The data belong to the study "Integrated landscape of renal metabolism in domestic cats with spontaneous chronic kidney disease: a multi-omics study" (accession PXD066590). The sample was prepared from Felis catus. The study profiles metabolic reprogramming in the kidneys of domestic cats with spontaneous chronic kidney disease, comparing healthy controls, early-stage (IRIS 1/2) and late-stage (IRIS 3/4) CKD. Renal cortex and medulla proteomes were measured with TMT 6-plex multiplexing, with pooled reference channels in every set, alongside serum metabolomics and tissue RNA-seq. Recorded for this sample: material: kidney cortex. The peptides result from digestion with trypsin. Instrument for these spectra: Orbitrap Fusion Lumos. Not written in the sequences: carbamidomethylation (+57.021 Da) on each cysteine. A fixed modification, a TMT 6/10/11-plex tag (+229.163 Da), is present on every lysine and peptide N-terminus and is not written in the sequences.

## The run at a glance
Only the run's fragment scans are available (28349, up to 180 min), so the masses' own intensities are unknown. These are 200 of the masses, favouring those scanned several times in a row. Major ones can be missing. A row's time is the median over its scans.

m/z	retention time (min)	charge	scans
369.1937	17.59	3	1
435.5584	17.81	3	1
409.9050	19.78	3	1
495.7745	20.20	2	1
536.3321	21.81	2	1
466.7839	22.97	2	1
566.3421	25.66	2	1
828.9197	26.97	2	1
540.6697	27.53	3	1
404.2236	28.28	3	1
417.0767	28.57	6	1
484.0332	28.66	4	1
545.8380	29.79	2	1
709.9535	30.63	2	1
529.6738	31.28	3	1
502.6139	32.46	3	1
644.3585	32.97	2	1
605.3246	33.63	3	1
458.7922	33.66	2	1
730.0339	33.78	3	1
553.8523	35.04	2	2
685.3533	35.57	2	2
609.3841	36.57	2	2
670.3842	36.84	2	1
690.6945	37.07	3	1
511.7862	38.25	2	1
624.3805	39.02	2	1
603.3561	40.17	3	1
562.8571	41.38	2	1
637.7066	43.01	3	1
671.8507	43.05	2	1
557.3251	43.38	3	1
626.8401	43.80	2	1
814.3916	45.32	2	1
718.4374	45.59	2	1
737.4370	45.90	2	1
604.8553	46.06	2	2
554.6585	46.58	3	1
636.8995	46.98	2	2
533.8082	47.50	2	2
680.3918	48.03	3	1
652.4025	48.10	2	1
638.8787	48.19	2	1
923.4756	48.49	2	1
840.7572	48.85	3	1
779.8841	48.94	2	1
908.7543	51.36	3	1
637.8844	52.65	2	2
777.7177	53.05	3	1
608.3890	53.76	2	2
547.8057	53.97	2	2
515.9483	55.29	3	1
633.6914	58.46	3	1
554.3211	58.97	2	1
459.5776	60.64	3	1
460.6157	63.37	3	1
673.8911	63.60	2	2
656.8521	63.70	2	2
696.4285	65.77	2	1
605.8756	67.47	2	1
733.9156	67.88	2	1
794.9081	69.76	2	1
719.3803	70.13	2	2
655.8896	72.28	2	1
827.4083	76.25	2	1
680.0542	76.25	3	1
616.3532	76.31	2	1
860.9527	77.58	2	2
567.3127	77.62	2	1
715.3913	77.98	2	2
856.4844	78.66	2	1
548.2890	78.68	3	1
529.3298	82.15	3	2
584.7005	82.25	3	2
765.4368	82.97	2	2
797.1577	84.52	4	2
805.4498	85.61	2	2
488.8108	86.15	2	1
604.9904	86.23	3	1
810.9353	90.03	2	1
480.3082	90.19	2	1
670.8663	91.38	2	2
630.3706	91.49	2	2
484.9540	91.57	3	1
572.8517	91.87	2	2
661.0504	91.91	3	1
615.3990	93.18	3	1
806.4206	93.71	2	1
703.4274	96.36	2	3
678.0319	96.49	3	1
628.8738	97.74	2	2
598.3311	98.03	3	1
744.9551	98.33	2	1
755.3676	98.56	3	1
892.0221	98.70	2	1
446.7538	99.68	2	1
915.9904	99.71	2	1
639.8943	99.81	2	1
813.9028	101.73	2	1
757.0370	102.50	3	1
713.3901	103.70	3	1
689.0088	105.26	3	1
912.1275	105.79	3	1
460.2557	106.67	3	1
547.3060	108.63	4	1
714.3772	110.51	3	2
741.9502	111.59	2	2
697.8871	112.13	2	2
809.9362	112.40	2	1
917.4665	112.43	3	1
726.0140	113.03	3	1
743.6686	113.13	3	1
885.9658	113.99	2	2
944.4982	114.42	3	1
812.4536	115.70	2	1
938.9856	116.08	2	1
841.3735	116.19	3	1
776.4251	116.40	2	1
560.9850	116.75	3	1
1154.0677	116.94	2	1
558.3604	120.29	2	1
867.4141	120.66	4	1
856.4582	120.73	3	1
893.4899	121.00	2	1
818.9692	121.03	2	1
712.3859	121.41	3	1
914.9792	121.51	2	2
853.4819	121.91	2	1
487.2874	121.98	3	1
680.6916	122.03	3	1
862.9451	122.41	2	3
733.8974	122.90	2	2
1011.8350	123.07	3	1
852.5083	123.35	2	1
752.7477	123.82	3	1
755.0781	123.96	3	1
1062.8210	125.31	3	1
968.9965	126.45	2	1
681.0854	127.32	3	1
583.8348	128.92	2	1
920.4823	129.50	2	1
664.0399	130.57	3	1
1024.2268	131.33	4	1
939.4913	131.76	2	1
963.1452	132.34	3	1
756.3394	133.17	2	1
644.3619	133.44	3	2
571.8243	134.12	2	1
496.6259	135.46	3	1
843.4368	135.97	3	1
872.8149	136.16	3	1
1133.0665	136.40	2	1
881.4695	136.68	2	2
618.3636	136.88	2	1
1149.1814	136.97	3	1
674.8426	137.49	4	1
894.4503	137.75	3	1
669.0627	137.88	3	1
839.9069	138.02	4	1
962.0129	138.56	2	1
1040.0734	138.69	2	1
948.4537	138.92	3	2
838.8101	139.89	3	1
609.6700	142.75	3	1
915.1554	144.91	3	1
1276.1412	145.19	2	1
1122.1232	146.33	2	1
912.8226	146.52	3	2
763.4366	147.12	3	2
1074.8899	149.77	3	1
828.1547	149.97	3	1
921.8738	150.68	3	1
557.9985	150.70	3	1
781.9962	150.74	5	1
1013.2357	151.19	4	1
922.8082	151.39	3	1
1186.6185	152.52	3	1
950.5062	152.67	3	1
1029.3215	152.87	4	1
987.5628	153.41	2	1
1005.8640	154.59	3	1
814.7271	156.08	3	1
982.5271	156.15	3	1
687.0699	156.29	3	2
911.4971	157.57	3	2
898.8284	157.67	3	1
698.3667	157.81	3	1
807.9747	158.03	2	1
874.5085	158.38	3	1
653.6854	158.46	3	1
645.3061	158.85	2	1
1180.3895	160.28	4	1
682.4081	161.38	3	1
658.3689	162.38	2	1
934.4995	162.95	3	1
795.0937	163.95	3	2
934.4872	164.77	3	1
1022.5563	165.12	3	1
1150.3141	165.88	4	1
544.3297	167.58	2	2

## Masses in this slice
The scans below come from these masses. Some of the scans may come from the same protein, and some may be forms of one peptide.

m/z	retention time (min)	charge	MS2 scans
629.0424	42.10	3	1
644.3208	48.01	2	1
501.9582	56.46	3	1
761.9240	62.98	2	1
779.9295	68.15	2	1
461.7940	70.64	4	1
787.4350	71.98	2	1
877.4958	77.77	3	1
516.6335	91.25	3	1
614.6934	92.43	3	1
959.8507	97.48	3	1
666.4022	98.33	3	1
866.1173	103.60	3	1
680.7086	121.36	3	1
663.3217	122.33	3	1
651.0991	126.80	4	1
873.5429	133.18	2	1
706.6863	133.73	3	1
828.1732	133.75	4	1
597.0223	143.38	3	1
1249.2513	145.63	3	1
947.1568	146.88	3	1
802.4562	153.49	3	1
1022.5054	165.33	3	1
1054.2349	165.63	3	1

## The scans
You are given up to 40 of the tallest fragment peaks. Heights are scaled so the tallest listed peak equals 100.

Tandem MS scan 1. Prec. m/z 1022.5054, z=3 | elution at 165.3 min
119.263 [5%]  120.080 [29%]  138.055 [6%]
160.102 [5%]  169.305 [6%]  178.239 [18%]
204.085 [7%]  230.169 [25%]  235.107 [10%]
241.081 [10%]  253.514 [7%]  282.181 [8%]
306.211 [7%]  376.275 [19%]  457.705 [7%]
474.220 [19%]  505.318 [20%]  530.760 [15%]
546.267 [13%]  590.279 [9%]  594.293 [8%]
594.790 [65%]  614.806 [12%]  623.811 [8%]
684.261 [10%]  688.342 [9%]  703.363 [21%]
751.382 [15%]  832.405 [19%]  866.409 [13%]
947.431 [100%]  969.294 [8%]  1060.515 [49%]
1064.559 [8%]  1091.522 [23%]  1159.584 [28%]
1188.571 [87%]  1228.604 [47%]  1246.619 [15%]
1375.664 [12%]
Sequence: AECLEDLVSFIIEEPPQDMDEK [firm]
Ion assignments: 376.275 [y1]; 505.318 [y2]; 751.382 [y4]; 866.409 [y5]; 1091.522 [y7]; 546.267 [y7^2]; 1188.571 [y8]; 594.790 [y8^2]; 590.279 [b3]; 703.363 [b4]; 832.405 [b5]; 947.431 [b6]; 1060.515 [b7]; 1159.584 [b8]; 1246.619 [b9]; 1228.604 [b9-H2O]; 1375.664 [b10-H2O]; 235.107 [internal SF]; 684.261 [internal PPQDMD]; 120.080 [immonium F]; 230.169 [tag ion]

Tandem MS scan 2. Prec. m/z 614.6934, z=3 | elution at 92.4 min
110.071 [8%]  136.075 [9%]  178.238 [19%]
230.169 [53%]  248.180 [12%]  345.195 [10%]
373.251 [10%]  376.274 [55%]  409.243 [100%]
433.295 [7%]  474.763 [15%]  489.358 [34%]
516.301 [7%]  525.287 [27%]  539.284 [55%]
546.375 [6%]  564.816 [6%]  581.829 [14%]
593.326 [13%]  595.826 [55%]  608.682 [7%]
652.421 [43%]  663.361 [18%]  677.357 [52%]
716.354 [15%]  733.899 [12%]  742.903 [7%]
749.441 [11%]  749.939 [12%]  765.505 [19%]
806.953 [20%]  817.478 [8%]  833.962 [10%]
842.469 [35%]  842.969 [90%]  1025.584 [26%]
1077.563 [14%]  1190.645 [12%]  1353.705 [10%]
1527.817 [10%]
Sequence: DKDMELYLK [firm]
Ion assignments: 376.274 [y1]; 489.358 [y2]; 652.421 [y3]; 765.505 [y4]; 1025.584 [y6]; 749.441 [y8^2]; 345.195 [b1]; 817.478 [b3]; 409.243 [b3^2]; 474.763 [b4^2]; 1077.563 [b5]; 539.284 [b5^2]; 1190.645 [b6]; 595.826 [b6^2]; 1353.705 [b7]; 677.357 [b7^2]; 733.899 [b8^2]; 608.682 [prec-H2O^3]; 136.075 [immonium Y]; 230.169 [tag ion]; 749.939 [y8^2 13C]

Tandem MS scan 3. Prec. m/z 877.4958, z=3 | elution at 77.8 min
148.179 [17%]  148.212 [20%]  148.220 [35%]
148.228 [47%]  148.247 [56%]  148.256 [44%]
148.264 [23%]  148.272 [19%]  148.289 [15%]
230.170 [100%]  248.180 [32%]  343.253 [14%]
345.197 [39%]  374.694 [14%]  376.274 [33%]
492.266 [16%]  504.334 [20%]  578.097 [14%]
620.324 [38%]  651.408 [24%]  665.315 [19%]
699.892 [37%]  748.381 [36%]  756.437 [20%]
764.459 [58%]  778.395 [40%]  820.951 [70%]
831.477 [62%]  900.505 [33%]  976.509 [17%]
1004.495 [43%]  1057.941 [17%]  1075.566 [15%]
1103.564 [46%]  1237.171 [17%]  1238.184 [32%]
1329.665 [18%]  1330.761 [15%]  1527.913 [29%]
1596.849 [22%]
Sequence: DFQQQQVPELKPTEQK [firm]
Ion assignments: 376.274 [y1]; 504.334 [y2]; 831.477 [y5]; 651.408 [y7^2]; 1527.913 [y9]; 764.459 [y9^2]; 345.197 [b1]; 492.266 [b2]; 620.324 [b3]; 748.381 [b4]; 1004.495 [b6]; 1103.564 [b7]; 1329.665 [b9]; 900.505 [b11^2]; 976.509 [a6]; 1075.566 [a7]; 230.170 [tag ion]

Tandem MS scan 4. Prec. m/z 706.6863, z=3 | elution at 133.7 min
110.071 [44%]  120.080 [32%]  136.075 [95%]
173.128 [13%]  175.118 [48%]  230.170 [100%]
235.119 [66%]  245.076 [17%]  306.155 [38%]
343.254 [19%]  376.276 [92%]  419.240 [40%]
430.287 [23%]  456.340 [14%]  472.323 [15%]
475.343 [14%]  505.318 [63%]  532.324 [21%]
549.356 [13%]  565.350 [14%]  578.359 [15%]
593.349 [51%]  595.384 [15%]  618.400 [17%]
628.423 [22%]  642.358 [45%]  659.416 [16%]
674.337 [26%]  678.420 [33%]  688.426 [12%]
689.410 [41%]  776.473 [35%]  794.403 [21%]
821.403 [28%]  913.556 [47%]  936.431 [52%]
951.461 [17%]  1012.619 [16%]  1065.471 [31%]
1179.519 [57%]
Sequence: WEEFDENYASLEK [firm]
Ion assignments: 376.276 [y1]; 505.318 [y2]; 618.400 [y3]; 776.473 [y5]; 674.337 [b3]; 821.403 [b4]; 936.431 [b5]; 1065.471 [b6]; 1179.519 [b7]; 120.080 [immonium F]; 136.075 [immonium Y]; 230.170 [tag ion]

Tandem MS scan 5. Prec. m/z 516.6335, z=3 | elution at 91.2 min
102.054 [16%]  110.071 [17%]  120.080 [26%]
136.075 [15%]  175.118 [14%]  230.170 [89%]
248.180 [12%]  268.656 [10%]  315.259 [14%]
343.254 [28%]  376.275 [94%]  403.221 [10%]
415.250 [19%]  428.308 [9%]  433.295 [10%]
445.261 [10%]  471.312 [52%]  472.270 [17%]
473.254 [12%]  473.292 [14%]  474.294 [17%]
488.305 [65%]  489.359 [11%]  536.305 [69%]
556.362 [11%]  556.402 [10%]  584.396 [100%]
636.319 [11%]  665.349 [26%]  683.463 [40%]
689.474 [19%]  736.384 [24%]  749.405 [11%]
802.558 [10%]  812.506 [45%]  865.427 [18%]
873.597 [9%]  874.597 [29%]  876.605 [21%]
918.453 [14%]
Sequence: LQLVEAECK [firm]
Ion assignments: 376.275 [y1]; 536.305 [y2]; 268.656 [y2^2]; 665.349 [y3]; 736.384 [y4]; 865.427 [y5]; 343.254 [b1]; 471.312 [b2]; 584.396 [b3]; 683.463 [b4]; 812.506 [b5]; 315.259 [a1]; 556.402 [a3]; 102.054 [immonium E]; 230.170 [tag ion]

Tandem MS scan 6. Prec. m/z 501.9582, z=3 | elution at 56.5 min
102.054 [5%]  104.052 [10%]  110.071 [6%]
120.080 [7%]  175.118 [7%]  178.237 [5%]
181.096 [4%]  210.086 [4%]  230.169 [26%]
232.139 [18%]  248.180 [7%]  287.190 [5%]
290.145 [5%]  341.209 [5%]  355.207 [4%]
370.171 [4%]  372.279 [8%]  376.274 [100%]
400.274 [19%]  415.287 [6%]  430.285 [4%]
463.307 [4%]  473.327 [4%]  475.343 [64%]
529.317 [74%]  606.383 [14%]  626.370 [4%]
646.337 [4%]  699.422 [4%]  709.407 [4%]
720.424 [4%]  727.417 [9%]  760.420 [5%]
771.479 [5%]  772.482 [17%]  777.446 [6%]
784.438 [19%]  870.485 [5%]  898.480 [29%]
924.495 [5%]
Sequence: GIEPTGNMVK [firm]
Ion assignments: 376.274 [y1]; 475.343 [y2]; 606.383 [y3]; 720.424 [y4]; 777.446 [y5]; 287.190 [b1]; 400.274 [b2]; 529.317 [b3]; 626.370 [b4]; 727.417 [b5]; 784.438 [b6]; 898.480 [b7]; 760.420 [y5-NH3]; 709.407 [b5-H2O]; 372.279 [a2]; 699.422 [a5]; 870.485 [a7]; 370.171 [internal PTGN]; 102.054 [immonium E]; 104.052 [immonium M]; 230.169 [tag ion]

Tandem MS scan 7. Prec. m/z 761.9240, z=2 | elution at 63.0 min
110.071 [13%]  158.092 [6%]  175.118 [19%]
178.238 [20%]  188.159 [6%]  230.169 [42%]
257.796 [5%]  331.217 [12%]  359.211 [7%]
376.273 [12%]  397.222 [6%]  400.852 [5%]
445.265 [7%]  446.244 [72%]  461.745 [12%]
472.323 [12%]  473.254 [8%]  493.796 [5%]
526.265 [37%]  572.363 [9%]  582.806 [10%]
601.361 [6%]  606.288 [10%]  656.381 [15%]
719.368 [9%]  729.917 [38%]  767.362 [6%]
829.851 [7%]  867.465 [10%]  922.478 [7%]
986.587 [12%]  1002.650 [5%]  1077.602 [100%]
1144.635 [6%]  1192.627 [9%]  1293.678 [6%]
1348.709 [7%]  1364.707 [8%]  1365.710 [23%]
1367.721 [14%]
Sequence: TDPLHEELLAR [firm]
Ion assignments: 175.118 [y1]; 472.323 [y4]; 601.361 [y5]; 867.465 [y7]; 1077.602 [y9]; 1192.627 [y10]; 331.217 [b1]; 446.244 [b2]; 656.381 [b4]; 397.222 [b5^2]; 922.478 [b6]; 461.745 [b6^2]; 526.265 [b7^2]; 582.806 [b8^2]; 158.092 [y1-NH3]; 606.288 [internal PLHEE]; 719.368 [internal PLHEEL]; 110.071 [immonium H]; 230.169 [tag ion]

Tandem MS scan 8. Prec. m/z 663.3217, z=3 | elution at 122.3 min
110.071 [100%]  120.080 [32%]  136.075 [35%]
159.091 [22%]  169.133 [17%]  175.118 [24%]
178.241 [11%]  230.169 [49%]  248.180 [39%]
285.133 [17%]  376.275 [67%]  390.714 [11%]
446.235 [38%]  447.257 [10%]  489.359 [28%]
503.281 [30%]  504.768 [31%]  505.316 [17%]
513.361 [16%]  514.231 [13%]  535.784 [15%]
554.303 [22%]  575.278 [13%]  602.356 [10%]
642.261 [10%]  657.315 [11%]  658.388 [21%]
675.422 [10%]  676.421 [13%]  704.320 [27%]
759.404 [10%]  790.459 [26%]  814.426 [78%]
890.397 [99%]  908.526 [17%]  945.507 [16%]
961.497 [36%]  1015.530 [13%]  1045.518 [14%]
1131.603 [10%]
Sequence: SWPVDFHWEEPSSR [firm]
Ion assignments: 175.118 [y1]; 446.235 [y4]; 575.278 [y5]; 704.320 [y6]; 890.397 [y7]; 514.231 [y8^2]; 503.281 [b2]; 814.426 [b5]; 961.497 [b6]; 657.315 [prec-H2O^3]; 285.133 [internal FH]; 110.071 [immonium H]; 120.080 [immonium F]; 159.091 [immonium W]; 230.169 [tag ion]

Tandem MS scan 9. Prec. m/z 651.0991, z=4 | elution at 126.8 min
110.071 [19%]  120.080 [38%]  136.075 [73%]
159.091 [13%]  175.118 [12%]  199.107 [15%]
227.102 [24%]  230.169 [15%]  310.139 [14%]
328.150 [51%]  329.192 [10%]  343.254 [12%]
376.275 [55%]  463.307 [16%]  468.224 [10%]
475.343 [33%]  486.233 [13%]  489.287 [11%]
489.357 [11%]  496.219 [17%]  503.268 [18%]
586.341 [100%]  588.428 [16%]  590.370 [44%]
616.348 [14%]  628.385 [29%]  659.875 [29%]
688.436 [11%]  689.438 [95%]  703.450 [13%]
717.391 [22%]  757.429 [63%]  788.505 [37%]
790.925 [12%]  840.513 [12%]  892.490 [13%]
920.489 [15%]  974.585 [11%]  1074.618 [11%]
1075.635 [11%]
Sequence: LLGDEYTFDFPPHHDVIK [firm]
Ion assignments: 376.275 [y1]; 489.357 [y2]; 588.428 [y3]; 703.450 [y4]; 840.513 [y5]; 489.287 [y6^2]; 1074.618 [y7]; 586.341 [y8^2]; 659.875 [y9^2]; 717.391 [y10^2]; 790.925 [y11^2]; 343.254 [b1]; 628.385 [b4]; 757.429 [b5]; 920.489 [b6]; 892.490 [a6]; 110.071 [immonium H]; 120.080 [immonium F]; 136.075 [immonium Y]; 230.169 [tag ion]

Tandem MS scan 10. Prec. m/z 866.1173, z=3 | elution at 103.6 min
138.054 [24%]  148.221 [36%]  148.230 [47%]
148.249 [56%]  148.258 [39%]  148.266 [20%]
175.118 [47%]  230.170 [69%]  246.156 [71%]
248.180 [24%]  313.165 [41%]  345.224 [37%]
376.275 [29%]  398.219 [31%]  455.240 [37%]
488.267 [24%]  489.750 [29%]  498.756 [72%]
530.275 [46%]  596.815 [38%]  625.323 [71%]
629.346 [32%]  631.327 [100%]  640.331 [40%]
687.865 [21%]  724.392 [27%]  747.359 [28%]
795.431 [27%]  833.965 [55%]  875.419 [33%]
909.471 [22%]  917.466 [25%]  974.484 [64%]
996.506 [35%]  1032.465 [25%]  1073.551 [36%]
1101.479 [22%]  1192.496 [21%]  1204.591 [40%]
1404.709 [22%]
Sequence: NGSHVANSPVSIMVVQSEIGDAR [firm]
Ion assignments: 175.118 [y1]; 246.156 [y2]; 747.359 [y7]; 875.419 [y8]; 974.484 [y9]; 1073.551 [y10]; 1204.591 [y11]; 1404.709 [y13]; 488.267 [b3]; 625.323 [b4]; 313.165 [b4^2]; 724.392 [b5]; 795.431 [b6]; 398.219 [b6^2]; 909.471 [b7]; 455.240 [b7^2]; 996.506 [b8]; 498.756 [b8^2]; 596.815 [b10^2]; 640.331 [b11^2]; 489.750 [b8-H2O^2]; 631.327 [b11-H2O^2]; 687.865 [b12-H2O^2]; 230.170 [tag ion]

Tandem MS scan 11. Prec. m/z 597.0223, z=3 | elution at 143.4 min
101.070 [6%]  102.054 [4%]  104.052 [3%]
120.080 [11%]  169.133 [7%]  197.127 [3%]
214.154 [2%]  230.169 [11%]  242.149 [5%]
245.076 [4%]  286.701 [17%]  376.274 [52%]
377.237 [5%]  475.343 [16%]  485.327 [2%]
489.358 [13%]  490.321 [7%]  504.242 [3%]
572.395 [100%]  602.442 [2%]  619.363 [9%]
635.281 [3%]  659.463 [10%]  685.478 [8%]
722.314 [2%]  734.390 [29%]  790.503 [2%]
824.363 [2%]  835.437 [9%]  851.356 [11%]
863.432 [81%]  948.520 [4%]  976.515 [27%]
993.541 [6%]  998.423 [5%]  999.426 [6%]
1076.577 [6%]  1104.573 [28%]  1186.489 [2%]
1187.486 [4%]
Sequence: FIEDELQIPVK [firm]
Ion assignments: 376.274 [y1]; 475.343 [y2]; 572.395 [y3]; 286.701 [y3^2]; 685.478 [y4]; 377.237 [b1]; 490.321 [b2]; 619.363 [b3]; 734.390 [b4]; 863.432 [b5]; 976.515 [b6]; 1104.573 [b7]; 835.437 [a5]; 948.520 [a6]; 1076.577 [a7]; 169.133 [internal PV-CO]; 197.127 [internal PV]; 214.154 [internal LQ-CO]; 242.149 [internal LQ]; 245.076 [internal ED]; 101.070 [immonium Q]; 102.054 [immonium E]; 120.080 [immonium F]; 230.169 [tag ion]

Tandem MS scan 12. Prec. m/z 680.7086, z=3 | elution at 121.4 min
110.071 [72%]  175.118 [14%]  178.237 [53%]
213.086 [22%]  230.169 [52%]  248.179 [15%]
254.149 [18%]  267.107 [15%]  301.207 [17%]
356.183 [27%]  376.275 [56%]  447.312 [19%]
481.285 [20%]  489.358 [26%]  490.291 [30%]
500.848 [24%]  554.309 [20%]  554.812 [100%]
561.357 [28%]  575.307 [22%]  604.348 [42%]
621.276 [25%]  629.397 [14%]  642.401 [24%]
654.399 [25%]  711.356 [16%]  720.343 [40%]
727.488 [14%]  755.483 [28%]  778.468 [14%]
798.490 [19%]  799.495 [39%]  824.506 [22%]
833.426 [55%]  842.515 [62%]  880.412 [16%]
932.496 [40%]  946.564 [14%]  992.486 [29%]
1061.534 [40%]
Sequence: LIEGLSHEVIVSAACGR [firm]
Ion assignments: 175.118 [y1]; 621.276 [y6]; 720.343 [y7]; 833.426 [y8]; 932.496 [y9]; 1061.534 [y10]; 642.401 [b4]; 755.483 [b5]; 842.515 [b6]; 490.291 [b7^2]; 554.812 [b8^2]; 604.348 [b9^2]; 824.506 [b6-H2O]; 481.285 [b7-H2O^2]; 727.488 [a5]; 267.107 [internal HE]; 110.071 [immonium H]; 230.169 [tag ion]

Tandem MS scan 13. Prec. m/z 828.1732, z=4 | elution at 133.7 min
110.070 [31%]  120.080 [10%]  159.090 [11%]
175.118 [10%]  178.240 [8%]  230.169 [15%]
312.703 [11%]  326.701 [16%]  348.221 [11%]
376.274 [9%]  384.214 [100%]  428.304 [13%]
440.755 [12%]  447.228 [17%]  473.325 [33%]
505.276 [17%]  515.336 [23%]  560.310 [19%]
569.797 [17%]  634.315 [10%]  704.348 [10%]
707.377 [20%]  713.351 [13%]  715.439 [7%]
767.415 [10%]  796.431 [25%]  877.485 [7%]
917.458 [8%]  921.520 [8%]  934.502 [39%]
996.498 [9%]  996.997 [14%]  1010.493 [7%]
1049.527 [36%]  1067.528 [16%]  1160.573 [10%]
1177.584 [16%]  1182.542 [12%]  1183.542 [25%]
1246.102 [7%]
Sequence: VVSHDLEEETGLHTGWIQN[+0.9840]GGLFIASNR [tentative]
Ion assignments: 175.118 [y1]; 447.228 [y4]; 560.310 [y5]; 707.377 [y6]; 877.485 [y8]; 934.502 [y9]; 1049.527 [y10]; 1177.584 [y11]; 428.304 [b2]; 515.336 [b3]; 326.701 [b4^2]; 767.415 [b5]; 384.214 [b5^2]; 440.755 [b6^2]; 505.276 [b7^2]; 569.797 [b8^2]; 634.315 [b9^2]; 713.351 [b11^2]; 917.458 [b15^2]; 1010.493 [b16^2]; 1160.573 [y11-NH3]; 704.348 [b11-H2O^2]; 110.070 [immonium H]; 120.080 [immonium F]; 159.090 [immonium W]; 230.169 [tag ion]

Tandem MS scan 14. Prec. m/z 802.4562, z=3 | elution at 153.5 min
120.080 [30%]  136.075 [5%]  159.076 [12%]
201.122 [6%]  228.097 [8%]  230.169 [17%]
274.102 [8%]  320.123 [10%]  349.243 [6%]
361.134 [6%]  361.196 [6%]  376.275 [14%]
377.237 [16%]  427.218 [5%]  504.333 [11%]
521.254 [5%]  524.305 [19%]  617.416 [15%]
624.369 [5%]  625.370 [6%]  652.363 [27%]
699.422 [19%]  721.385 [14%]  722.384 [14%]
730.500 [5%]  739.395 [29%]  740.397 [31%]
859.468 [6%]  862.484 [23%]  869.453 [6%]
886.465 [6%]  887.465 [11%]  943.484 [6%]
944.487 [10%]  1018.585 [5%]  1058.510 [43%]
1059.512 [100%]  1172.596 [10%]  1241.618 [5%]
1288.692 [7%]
Sequence: LLQDYPITDVCQILQK [firm]
Ion assignments: 376.275 [y1]; 504.333 [y2]; 617.416 [y3]; 730.500 [y4]; 1018.585 [y6]; 699.422 [b4]; 862.484 [b5]; 1288.692 [b9]; 136.075 [immonium Y]; 230.169 [tag ion]

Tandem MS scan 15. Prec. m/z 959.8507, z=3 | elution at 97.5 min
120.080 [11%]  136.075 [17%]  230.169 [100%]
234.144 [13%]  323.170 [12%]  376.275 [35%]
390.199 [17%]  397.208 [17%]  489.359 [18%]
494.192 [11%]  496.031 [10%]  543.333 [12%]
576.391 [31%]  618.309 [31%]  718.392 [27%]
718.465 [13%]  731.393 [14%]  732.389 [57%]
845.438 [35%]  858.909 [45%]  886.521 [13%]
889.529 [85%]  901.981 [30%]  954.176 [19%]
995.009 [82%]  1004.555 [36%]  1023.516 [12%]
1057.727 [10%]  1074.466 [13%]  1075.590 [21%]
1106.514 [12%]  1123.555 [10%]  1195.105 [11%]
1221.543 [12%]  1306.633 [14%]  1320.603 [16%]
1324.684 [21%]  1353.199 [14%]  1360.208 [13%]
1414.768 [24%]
Sequence: CVEISCQKPEIAN[+0.9840]GNAASLK [firm]
Ion assignments: 376.275 [y1]; 489.359 [y2]; 576.391 [y3]; 718.465 [y5]; 889.529 [y7]; 1004.555 [y8]; 1075.590 [y9]; 1414.768 [y12]; 886.521 [y13^2]; 390.199 [b1]; 618.309 [b3]; 731.393 [b4]; 1106.514 [b7]; 732.389 [b8^2]; 845.438 [b10^2]; 901.981 [b11^2]; 995.009 [b13^2]; 1023.516 [b14^2]; 1195.105 [b18^2]; 954.176 [prec-NH3^3]; 230.169 [tag ion]

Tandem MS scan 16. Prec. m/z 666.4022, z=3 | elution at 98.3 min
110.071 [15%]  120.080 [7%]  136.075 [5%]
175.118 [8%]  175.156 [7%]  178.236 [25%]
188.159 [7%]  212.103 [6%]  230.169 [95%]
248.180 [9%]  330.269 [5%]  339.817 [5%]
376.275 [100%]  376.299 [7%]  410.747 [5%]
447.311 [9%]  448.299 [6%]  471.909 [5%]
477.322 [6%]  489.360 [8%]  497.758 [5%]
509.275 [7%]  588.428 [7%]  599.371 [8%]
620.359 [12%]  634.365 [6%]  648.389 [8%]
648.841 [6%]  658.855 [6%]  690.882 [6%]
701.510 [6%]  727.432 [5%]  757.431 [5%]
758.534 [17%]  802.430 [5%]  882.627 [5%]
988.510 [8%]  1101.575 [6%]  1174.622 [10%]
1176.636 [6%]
Sequence: QQLQCTIHGLVLK selected as M+1 [good]
Ion assignments: 376.275 [y1]; 489.360 [y2]; 588.428 [y3]; 701.510 [y4]; 758.534 [y5]; 448.299 [y6^2]; 599.371 [b3]; 727.432 [b4]; 988.510 [b6]; 110.071 [immonium H]; 230.169 [tag ion]

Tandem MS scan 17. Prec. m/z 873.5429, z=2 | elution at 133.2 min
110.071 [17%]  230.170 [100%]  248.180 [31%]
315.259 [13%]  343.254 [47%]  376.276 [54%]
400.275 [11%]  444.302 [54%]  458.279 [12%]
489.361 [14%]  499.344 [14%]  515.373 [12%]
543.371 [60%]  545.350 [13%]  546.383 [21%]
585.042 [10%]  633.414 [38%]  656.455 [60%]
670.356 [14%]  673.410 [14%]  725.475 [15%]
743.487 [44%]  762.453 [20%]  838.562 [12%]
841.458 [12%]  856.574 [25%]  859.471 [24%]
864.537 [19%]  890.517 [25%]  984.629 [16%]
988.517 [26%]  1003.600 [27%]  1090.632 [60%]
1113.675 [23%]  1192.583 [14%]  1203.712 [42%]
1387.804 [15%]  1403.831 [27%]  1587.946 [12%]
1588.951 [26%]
Sequence: LTVLSLQESGLK [firm]
Ion assignments: 376.276 [y1]; 489.361 [y2]; 546.383 [y3]; 633.414 [y4]; 762.453 [y5]; 890.517 [y6]; 1003.600 [y7]; 1090.632 [y8]; 1203.712 [y9]; 1403.831 [y11]; 343.254 [b1]; 444.302 [b2]; 543.371 [b3]; 656.455 [b4]; 743.487 [b5]; 856.574 [b6]; 984.629 [b7]; 1113.675 [b8]; 725.475 [b5-H2O]; 838.562 [b6-H2O]; 315.259 [a1]; 515.373 [a3]; 864.537 [prec-H2O^2]; 230.170 [tag ion]

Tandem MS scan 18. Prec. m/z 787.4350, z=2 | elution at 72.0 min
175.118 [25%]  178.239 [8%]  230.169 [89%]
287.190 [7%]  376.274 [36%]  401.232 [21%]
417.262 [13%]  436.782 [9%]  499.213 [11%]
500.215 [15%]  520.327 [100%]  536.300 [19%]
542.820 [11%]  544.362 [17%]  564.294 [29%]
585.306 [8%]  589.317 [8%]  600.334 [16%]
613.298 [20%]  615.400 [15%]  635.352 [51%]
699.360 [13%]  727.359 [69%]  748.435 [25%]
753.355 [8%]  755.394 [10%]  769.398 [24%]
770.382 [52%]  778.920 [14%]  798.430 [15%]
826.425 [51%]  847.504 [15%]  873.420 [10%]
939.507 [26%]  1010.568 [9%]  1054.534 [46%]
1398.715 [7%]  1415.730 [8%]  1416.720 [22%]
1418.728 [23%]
Sequence: unknown

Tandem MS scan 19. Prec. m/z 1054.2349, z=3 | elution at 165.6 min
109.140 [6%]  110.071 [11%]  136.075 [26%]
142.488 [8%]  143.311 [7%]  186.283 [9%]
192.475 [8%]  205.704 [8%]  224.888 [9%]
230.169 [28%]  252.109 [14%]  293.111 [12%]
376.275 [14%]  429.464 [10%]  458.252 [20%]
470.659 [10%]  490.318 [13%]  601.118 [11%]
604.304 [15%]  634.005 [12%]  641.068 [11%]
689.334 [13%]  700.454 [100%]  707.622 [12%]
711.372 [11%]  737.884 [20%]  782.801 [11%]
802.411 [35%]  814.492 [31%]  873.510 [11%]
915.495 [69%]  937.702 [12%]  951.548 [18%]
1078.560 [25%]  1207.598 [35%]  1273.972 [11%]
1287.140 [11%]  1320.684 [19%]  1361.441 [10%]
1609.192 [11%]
Sequence: EDNTLLYEITAYLEAAGIHNPLNK [good]
Ion assignments: 376.275 [y1]; 490.318 [y2]; 700.454 [y4]; 814.492 [y5]; 951.548 [y6]; 689.334 [b4]; 802.411 [b5]; 915.495 [b6]; 1078.560 [b7]; 1207.598 [b8]; 1320.684 [b9]; 252.109 [internal HN]; 293.111 [internal YE]; 110.071 [immonium H]; 136.075 [immonium Y]; 230.169 [tag ion]

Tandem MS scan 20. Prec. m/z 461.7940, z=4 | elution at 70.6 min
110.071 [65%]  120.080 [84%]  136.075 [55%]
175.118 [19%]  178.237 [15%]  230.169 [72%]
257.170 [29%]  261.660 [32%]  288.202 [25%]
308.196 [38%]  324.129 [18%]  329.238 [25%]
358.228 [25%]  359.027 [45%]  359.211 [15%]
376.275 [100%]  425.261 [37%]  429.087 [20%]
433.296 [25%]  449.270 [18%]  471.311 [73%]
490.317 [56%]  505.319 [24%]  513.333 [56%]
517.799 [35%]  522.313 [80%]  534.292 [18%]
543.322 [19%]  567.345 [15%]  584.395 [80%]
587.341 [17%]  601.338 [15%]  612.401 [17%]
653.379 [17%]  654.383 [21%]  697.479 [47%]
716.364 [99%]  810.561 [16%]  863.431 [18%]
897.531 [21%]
Sequence: GALILIHGEVVHK [firm]
Ion assignments: 376.275 [y1]; 513.333 [y2]; 257.170 [y2^2]; 612.401 [y3]; 897.531 [y6]; 449.270 [y6^2]; 517.799 [y7^2]; 358.228 [b2]; 471.311 [b3]; 584.395 [b4]; 697.479 [b5]; 810.561 [b6]; 567.345 [b9^2]; 324.129 [internal HGE]; 110.071 [immonium H]; 230.169 [tag ion]
Probably mixed in: IEEDFPHIR, charge 3, m/z 462.25; its peaks: 175.118 [y1]; 288.202 [y2]; 425.261 [y3]; 522.313 [y4]; 601.338 [b3]; 716.364 [b4]; 863.431 [b5]

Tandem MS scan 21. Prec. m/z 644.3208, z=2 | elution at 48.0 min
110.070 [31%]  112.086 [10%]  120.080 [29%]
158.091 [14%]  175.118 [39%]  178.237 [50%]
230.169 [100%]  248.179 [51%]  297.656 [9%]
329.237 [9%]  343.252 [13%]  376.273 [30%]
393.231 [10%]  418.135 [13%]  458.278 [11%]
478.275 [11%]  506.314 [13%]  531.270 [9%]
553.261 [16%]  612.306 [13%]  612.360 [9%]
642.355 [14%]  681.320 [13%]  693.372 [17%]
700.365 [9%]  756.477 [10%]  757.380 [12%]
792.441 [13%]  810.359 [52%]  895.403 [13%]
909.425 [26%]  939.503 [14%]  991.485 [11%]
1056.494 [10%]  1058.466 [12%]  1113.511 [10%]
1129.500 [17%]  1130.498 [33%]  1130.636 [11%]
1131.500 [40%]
Sequence: YCQEVFGR [firm]
Ion assignments: 175.118 [y1]; 478.275 [y4]; 895.403 [y7]; 393.231 [b1]; 553.261 [b2]; 681.320 [b3]; 810.359 [b4]; 909.425 [b5]; 1056.494 [b6]; 1113.511 [b7]; 158.091 [y1-NH3]; 418.135 [internal CQE]; 112.086 [immonium R-NH3]; 120.080 [immonium F]; 230.169 [tag ion]

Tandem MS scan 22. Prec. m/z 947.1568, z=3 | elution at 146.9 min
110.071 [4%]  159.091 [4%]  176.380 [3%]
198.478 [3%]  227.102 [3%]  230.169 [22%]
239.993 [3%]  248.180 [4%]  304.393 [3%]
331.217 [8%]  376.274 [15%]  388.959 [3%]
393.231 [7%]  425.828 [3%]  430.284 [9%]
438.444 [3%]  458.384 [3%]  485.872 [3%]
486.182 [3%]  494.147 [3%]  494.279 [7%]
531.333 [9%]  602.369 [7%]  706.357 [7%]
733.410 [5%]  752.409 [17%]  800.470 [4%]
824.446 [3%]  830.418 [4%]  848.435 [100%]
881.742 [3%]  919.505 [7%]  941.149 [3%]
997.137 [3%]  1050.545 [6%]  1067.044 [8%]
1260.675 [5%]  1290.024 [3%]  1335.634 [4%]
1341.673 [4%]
Sequence: YTPDWQSLDSRPLPEWFDK selected as M+1 [good]
Ion assignments: 376.274 [y1]; 824.446 [y4]; 1050.545 [y6]; 1260.675 [y8]; 752.409 [y10^2]; 1067.044 [y15^2]; 393.231 [b1]; 494.279 [b2]; 706.357 [b4]; 1335.634 [b9]; 941.149 [prec-NH3^3]; 159.091 [immonium W]; 230.169 [tag ion]

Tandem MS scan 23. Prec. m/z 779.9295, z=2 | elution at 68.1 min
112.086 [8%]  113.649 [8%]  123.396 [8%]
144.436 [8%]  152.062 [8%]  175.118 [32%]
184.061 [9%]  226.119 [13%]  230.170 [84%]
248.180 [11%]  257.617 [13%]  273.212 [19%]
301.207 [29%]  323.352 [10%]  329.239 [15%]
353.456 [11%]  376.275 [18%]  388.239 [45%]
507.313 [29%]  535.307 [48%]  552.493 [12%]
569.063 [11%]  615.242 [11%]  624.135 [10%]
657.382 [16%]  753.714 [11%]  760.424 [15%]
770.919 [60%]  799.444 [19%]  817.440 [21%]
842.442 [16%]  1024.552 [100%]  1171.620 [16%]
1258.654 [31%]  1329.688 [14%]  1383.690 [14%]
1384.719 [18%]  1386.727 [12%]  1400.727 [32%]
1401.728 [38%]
Sequence: ASFPQGPISGVNR [firm]
Ion assignments: 175.118 [y1]; 799.444 [y8]; 1024.552 [y10]; 1258.654 [y12]; 301.207 [b1]; 388.239 [b2]; 535.307 [b3]; 760.424 [b5]; 817.440 [b6]; 1171.620 [b10]; 273.212 [a1]; 507.313 [a3]; 770.919 [prec-H2O^2]; 226.119 [internal PQ]; 112.086 [immonium R-NH3]; 230.170 [tag ion]

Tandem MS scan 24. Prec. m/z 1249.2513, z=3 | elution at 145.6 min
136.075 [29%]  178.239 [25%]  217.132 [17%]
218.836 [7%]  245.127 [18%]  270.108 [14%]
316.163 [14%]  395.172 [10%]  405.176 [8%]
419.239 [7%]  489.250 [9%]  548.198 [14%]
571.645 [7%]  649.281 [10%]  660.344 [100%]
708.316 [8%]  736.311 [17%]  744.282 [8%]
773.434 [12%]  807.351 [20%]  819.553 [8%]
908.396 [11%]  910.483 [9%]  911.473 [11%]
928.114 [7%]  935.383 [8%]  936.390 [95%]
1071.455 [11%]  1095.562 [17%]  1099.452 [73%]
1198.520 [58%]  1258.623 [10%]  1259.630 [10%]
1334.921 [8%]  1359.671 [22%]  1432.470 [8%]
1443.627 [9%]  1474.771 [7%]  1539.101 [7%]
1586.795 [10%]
Sequence: DGSCSAEYVPFAPGDYDVNITYGGAHIPGSPFR [good]
Ion assignments: 419.239 [y3]; 660.344 [y6]; 773.434 [y7]; 910.483 [y8]; 1095.562 [y11]; 1258.623 [y12]; 1359.671 [y13]; 1586.795 [y15]; 489.250 [b3]; 649.281 [b4]; 736.311 [b5]; 807.351 [b6]; 936.390 [b7]; 1099.452 [b8]; 1198.520 [b9]; 245.127 [y4-NH3^2]; 708.316 [a5]; 908.396 [a7]; 1071.455 [a8]; 270.108 [internal PGD]; 316.163 [internal PFA]; 548.198 [internal PGDYD]; 136.075 [immonium Y]; 1259.630 [y12 13C]

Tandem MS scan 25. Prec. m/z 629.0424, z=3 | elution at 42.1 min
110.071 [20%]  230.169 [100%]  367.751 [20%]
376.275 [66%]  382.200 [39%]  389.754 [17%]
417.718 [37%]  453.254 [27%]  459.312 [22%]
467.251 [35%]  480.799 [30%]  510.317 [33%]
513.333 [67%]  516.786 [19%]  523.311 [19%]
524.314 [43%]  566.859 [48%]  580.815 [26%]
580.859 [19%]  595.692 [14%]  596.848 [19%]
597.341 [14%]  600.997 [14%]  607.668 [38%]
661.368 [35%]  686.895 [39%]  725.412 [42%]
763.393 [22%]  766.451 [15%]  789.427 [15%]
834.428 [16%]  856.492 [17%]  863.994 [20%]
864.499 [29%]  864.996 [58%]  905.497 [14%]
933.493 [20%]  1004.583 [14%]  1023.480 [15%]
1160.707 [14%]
Sequence: FKPESLPDHK [firm]
Ion assignments: 376.275 [y1]; 513.333 [y2]; 725.412 [y4]; 367.751 [b2^2]; 480.799 [b4^2]; 524.314 [b5^2]; 1160.707 [b6]; 580.859 [b6^2]; 686.895 [b8^2]; 110.071 [immonium H]; 230.169 [tag ion]

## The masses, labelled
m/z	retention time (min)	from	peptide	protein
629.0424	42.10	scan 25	FKPESLPDHK	FUCA1
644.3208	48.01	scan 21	YCQEVFGR	SYNE2
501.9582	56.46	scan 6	GIEPTGNMVK	FLNB
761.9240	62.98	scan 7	TDPLHEELLAR	SARDH
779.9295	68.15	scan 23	ASFPQGPISGVNR	PCBP3
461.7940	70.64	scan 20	GALILIHGEVVHK	PHYHD1
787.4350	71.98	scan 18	unassigned	-
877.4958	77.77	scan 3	DFQQQQVPELKPTEQK	SYNE2
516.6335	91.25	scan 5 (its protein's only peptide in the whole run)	LQLVEAECK	RABGAP1 (rests on one peptide)
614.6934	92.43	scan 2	DKDMELYLK	TBC1D13
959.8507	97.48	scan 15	CVEISCQKPEIAN[+0.9840]GNAASLK	CFH
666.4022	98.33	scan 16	QQLQCTIHGLVLK selected as M+1	SYNE2
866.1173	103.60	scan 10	NGSHVANSPVSIMVVQSEIGDAR	FLNB
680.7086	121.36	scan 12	LIEGLSHEVIVSAACGR	RCC2
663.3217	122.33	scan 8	SWPVDFHWEEPSSR	ABHD16A
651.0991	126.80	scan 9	LLGDEYTFDFPPHHDVIK	SARDH
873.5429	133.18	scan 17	LTVLSLQESGLK	FLNB
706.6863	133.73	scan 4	WEEFDENYASLEK	SYNE2
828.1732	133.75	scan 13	VVSHDLEEETGLHTGWIQN[+0.9840]GGLFIASNR (only a guess)	SARDH, if the peptide is right
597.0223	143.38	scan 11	FIEDELQIPVK	ADSS2
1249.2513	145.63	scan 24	DGSCSAEYVPFAPGDYDVNITYGGAHIPGSPFR	FLNB
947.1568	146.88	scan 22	YTPDWQSLDSRPLPEWFDK selected as M+1	FUCA1
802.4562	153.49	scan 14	LLQDYPITDVCQILQK	TBC1D13
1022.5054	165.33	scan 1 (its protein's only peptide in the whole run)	AECLEDLVSFIIEEPPQDMDEK	PPP6R3 (rests on one peptide)
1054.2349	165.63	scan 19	EDNTLLYEITAYLEAAGIHNPLNK	WASHC5

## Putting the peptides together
- Scans 2 and 14: 2 peptides of Rab-GAP TBC domain-containing protein (TBC1D13, A0ABI8AHB0). These scans cover residues 297-305 and 377-392 of its 400 residues.
- Scans 3, 4, 16 and 21: 4 peptides of Spectrin repeat containing nuclear envelope protein 2 (SYNE2, A0ABI7ZZI7). These scans cover residues 3328-3340, 4318-4333, 4777-4789 and 6270-6277 of its 6849 residues.
- Scans 6, 10, 17 and 24: 4 peptides of Calponin-homology (CH) domain-containing protein (FLNB, A0ABI7YC43). These scans cover residues 263-272, 1380-1412, 2012-2034 and 2321-2332 of its 2633 residues.
- Scans 7 and 9: 2 peptides of Sarcosine dehydrogenase (SARDH, A0ABI7VTS0). These scans cover residues 555-565 and 611-628 of its 988 residues. Scan 13 may belong here too.
- Scans 22 and 25: 2 peptides of Alpha-L-fucosidase (FUCA1, A0ABI8ANH3). These scans cover residues 32-50 and 278-287 of its 461 residues.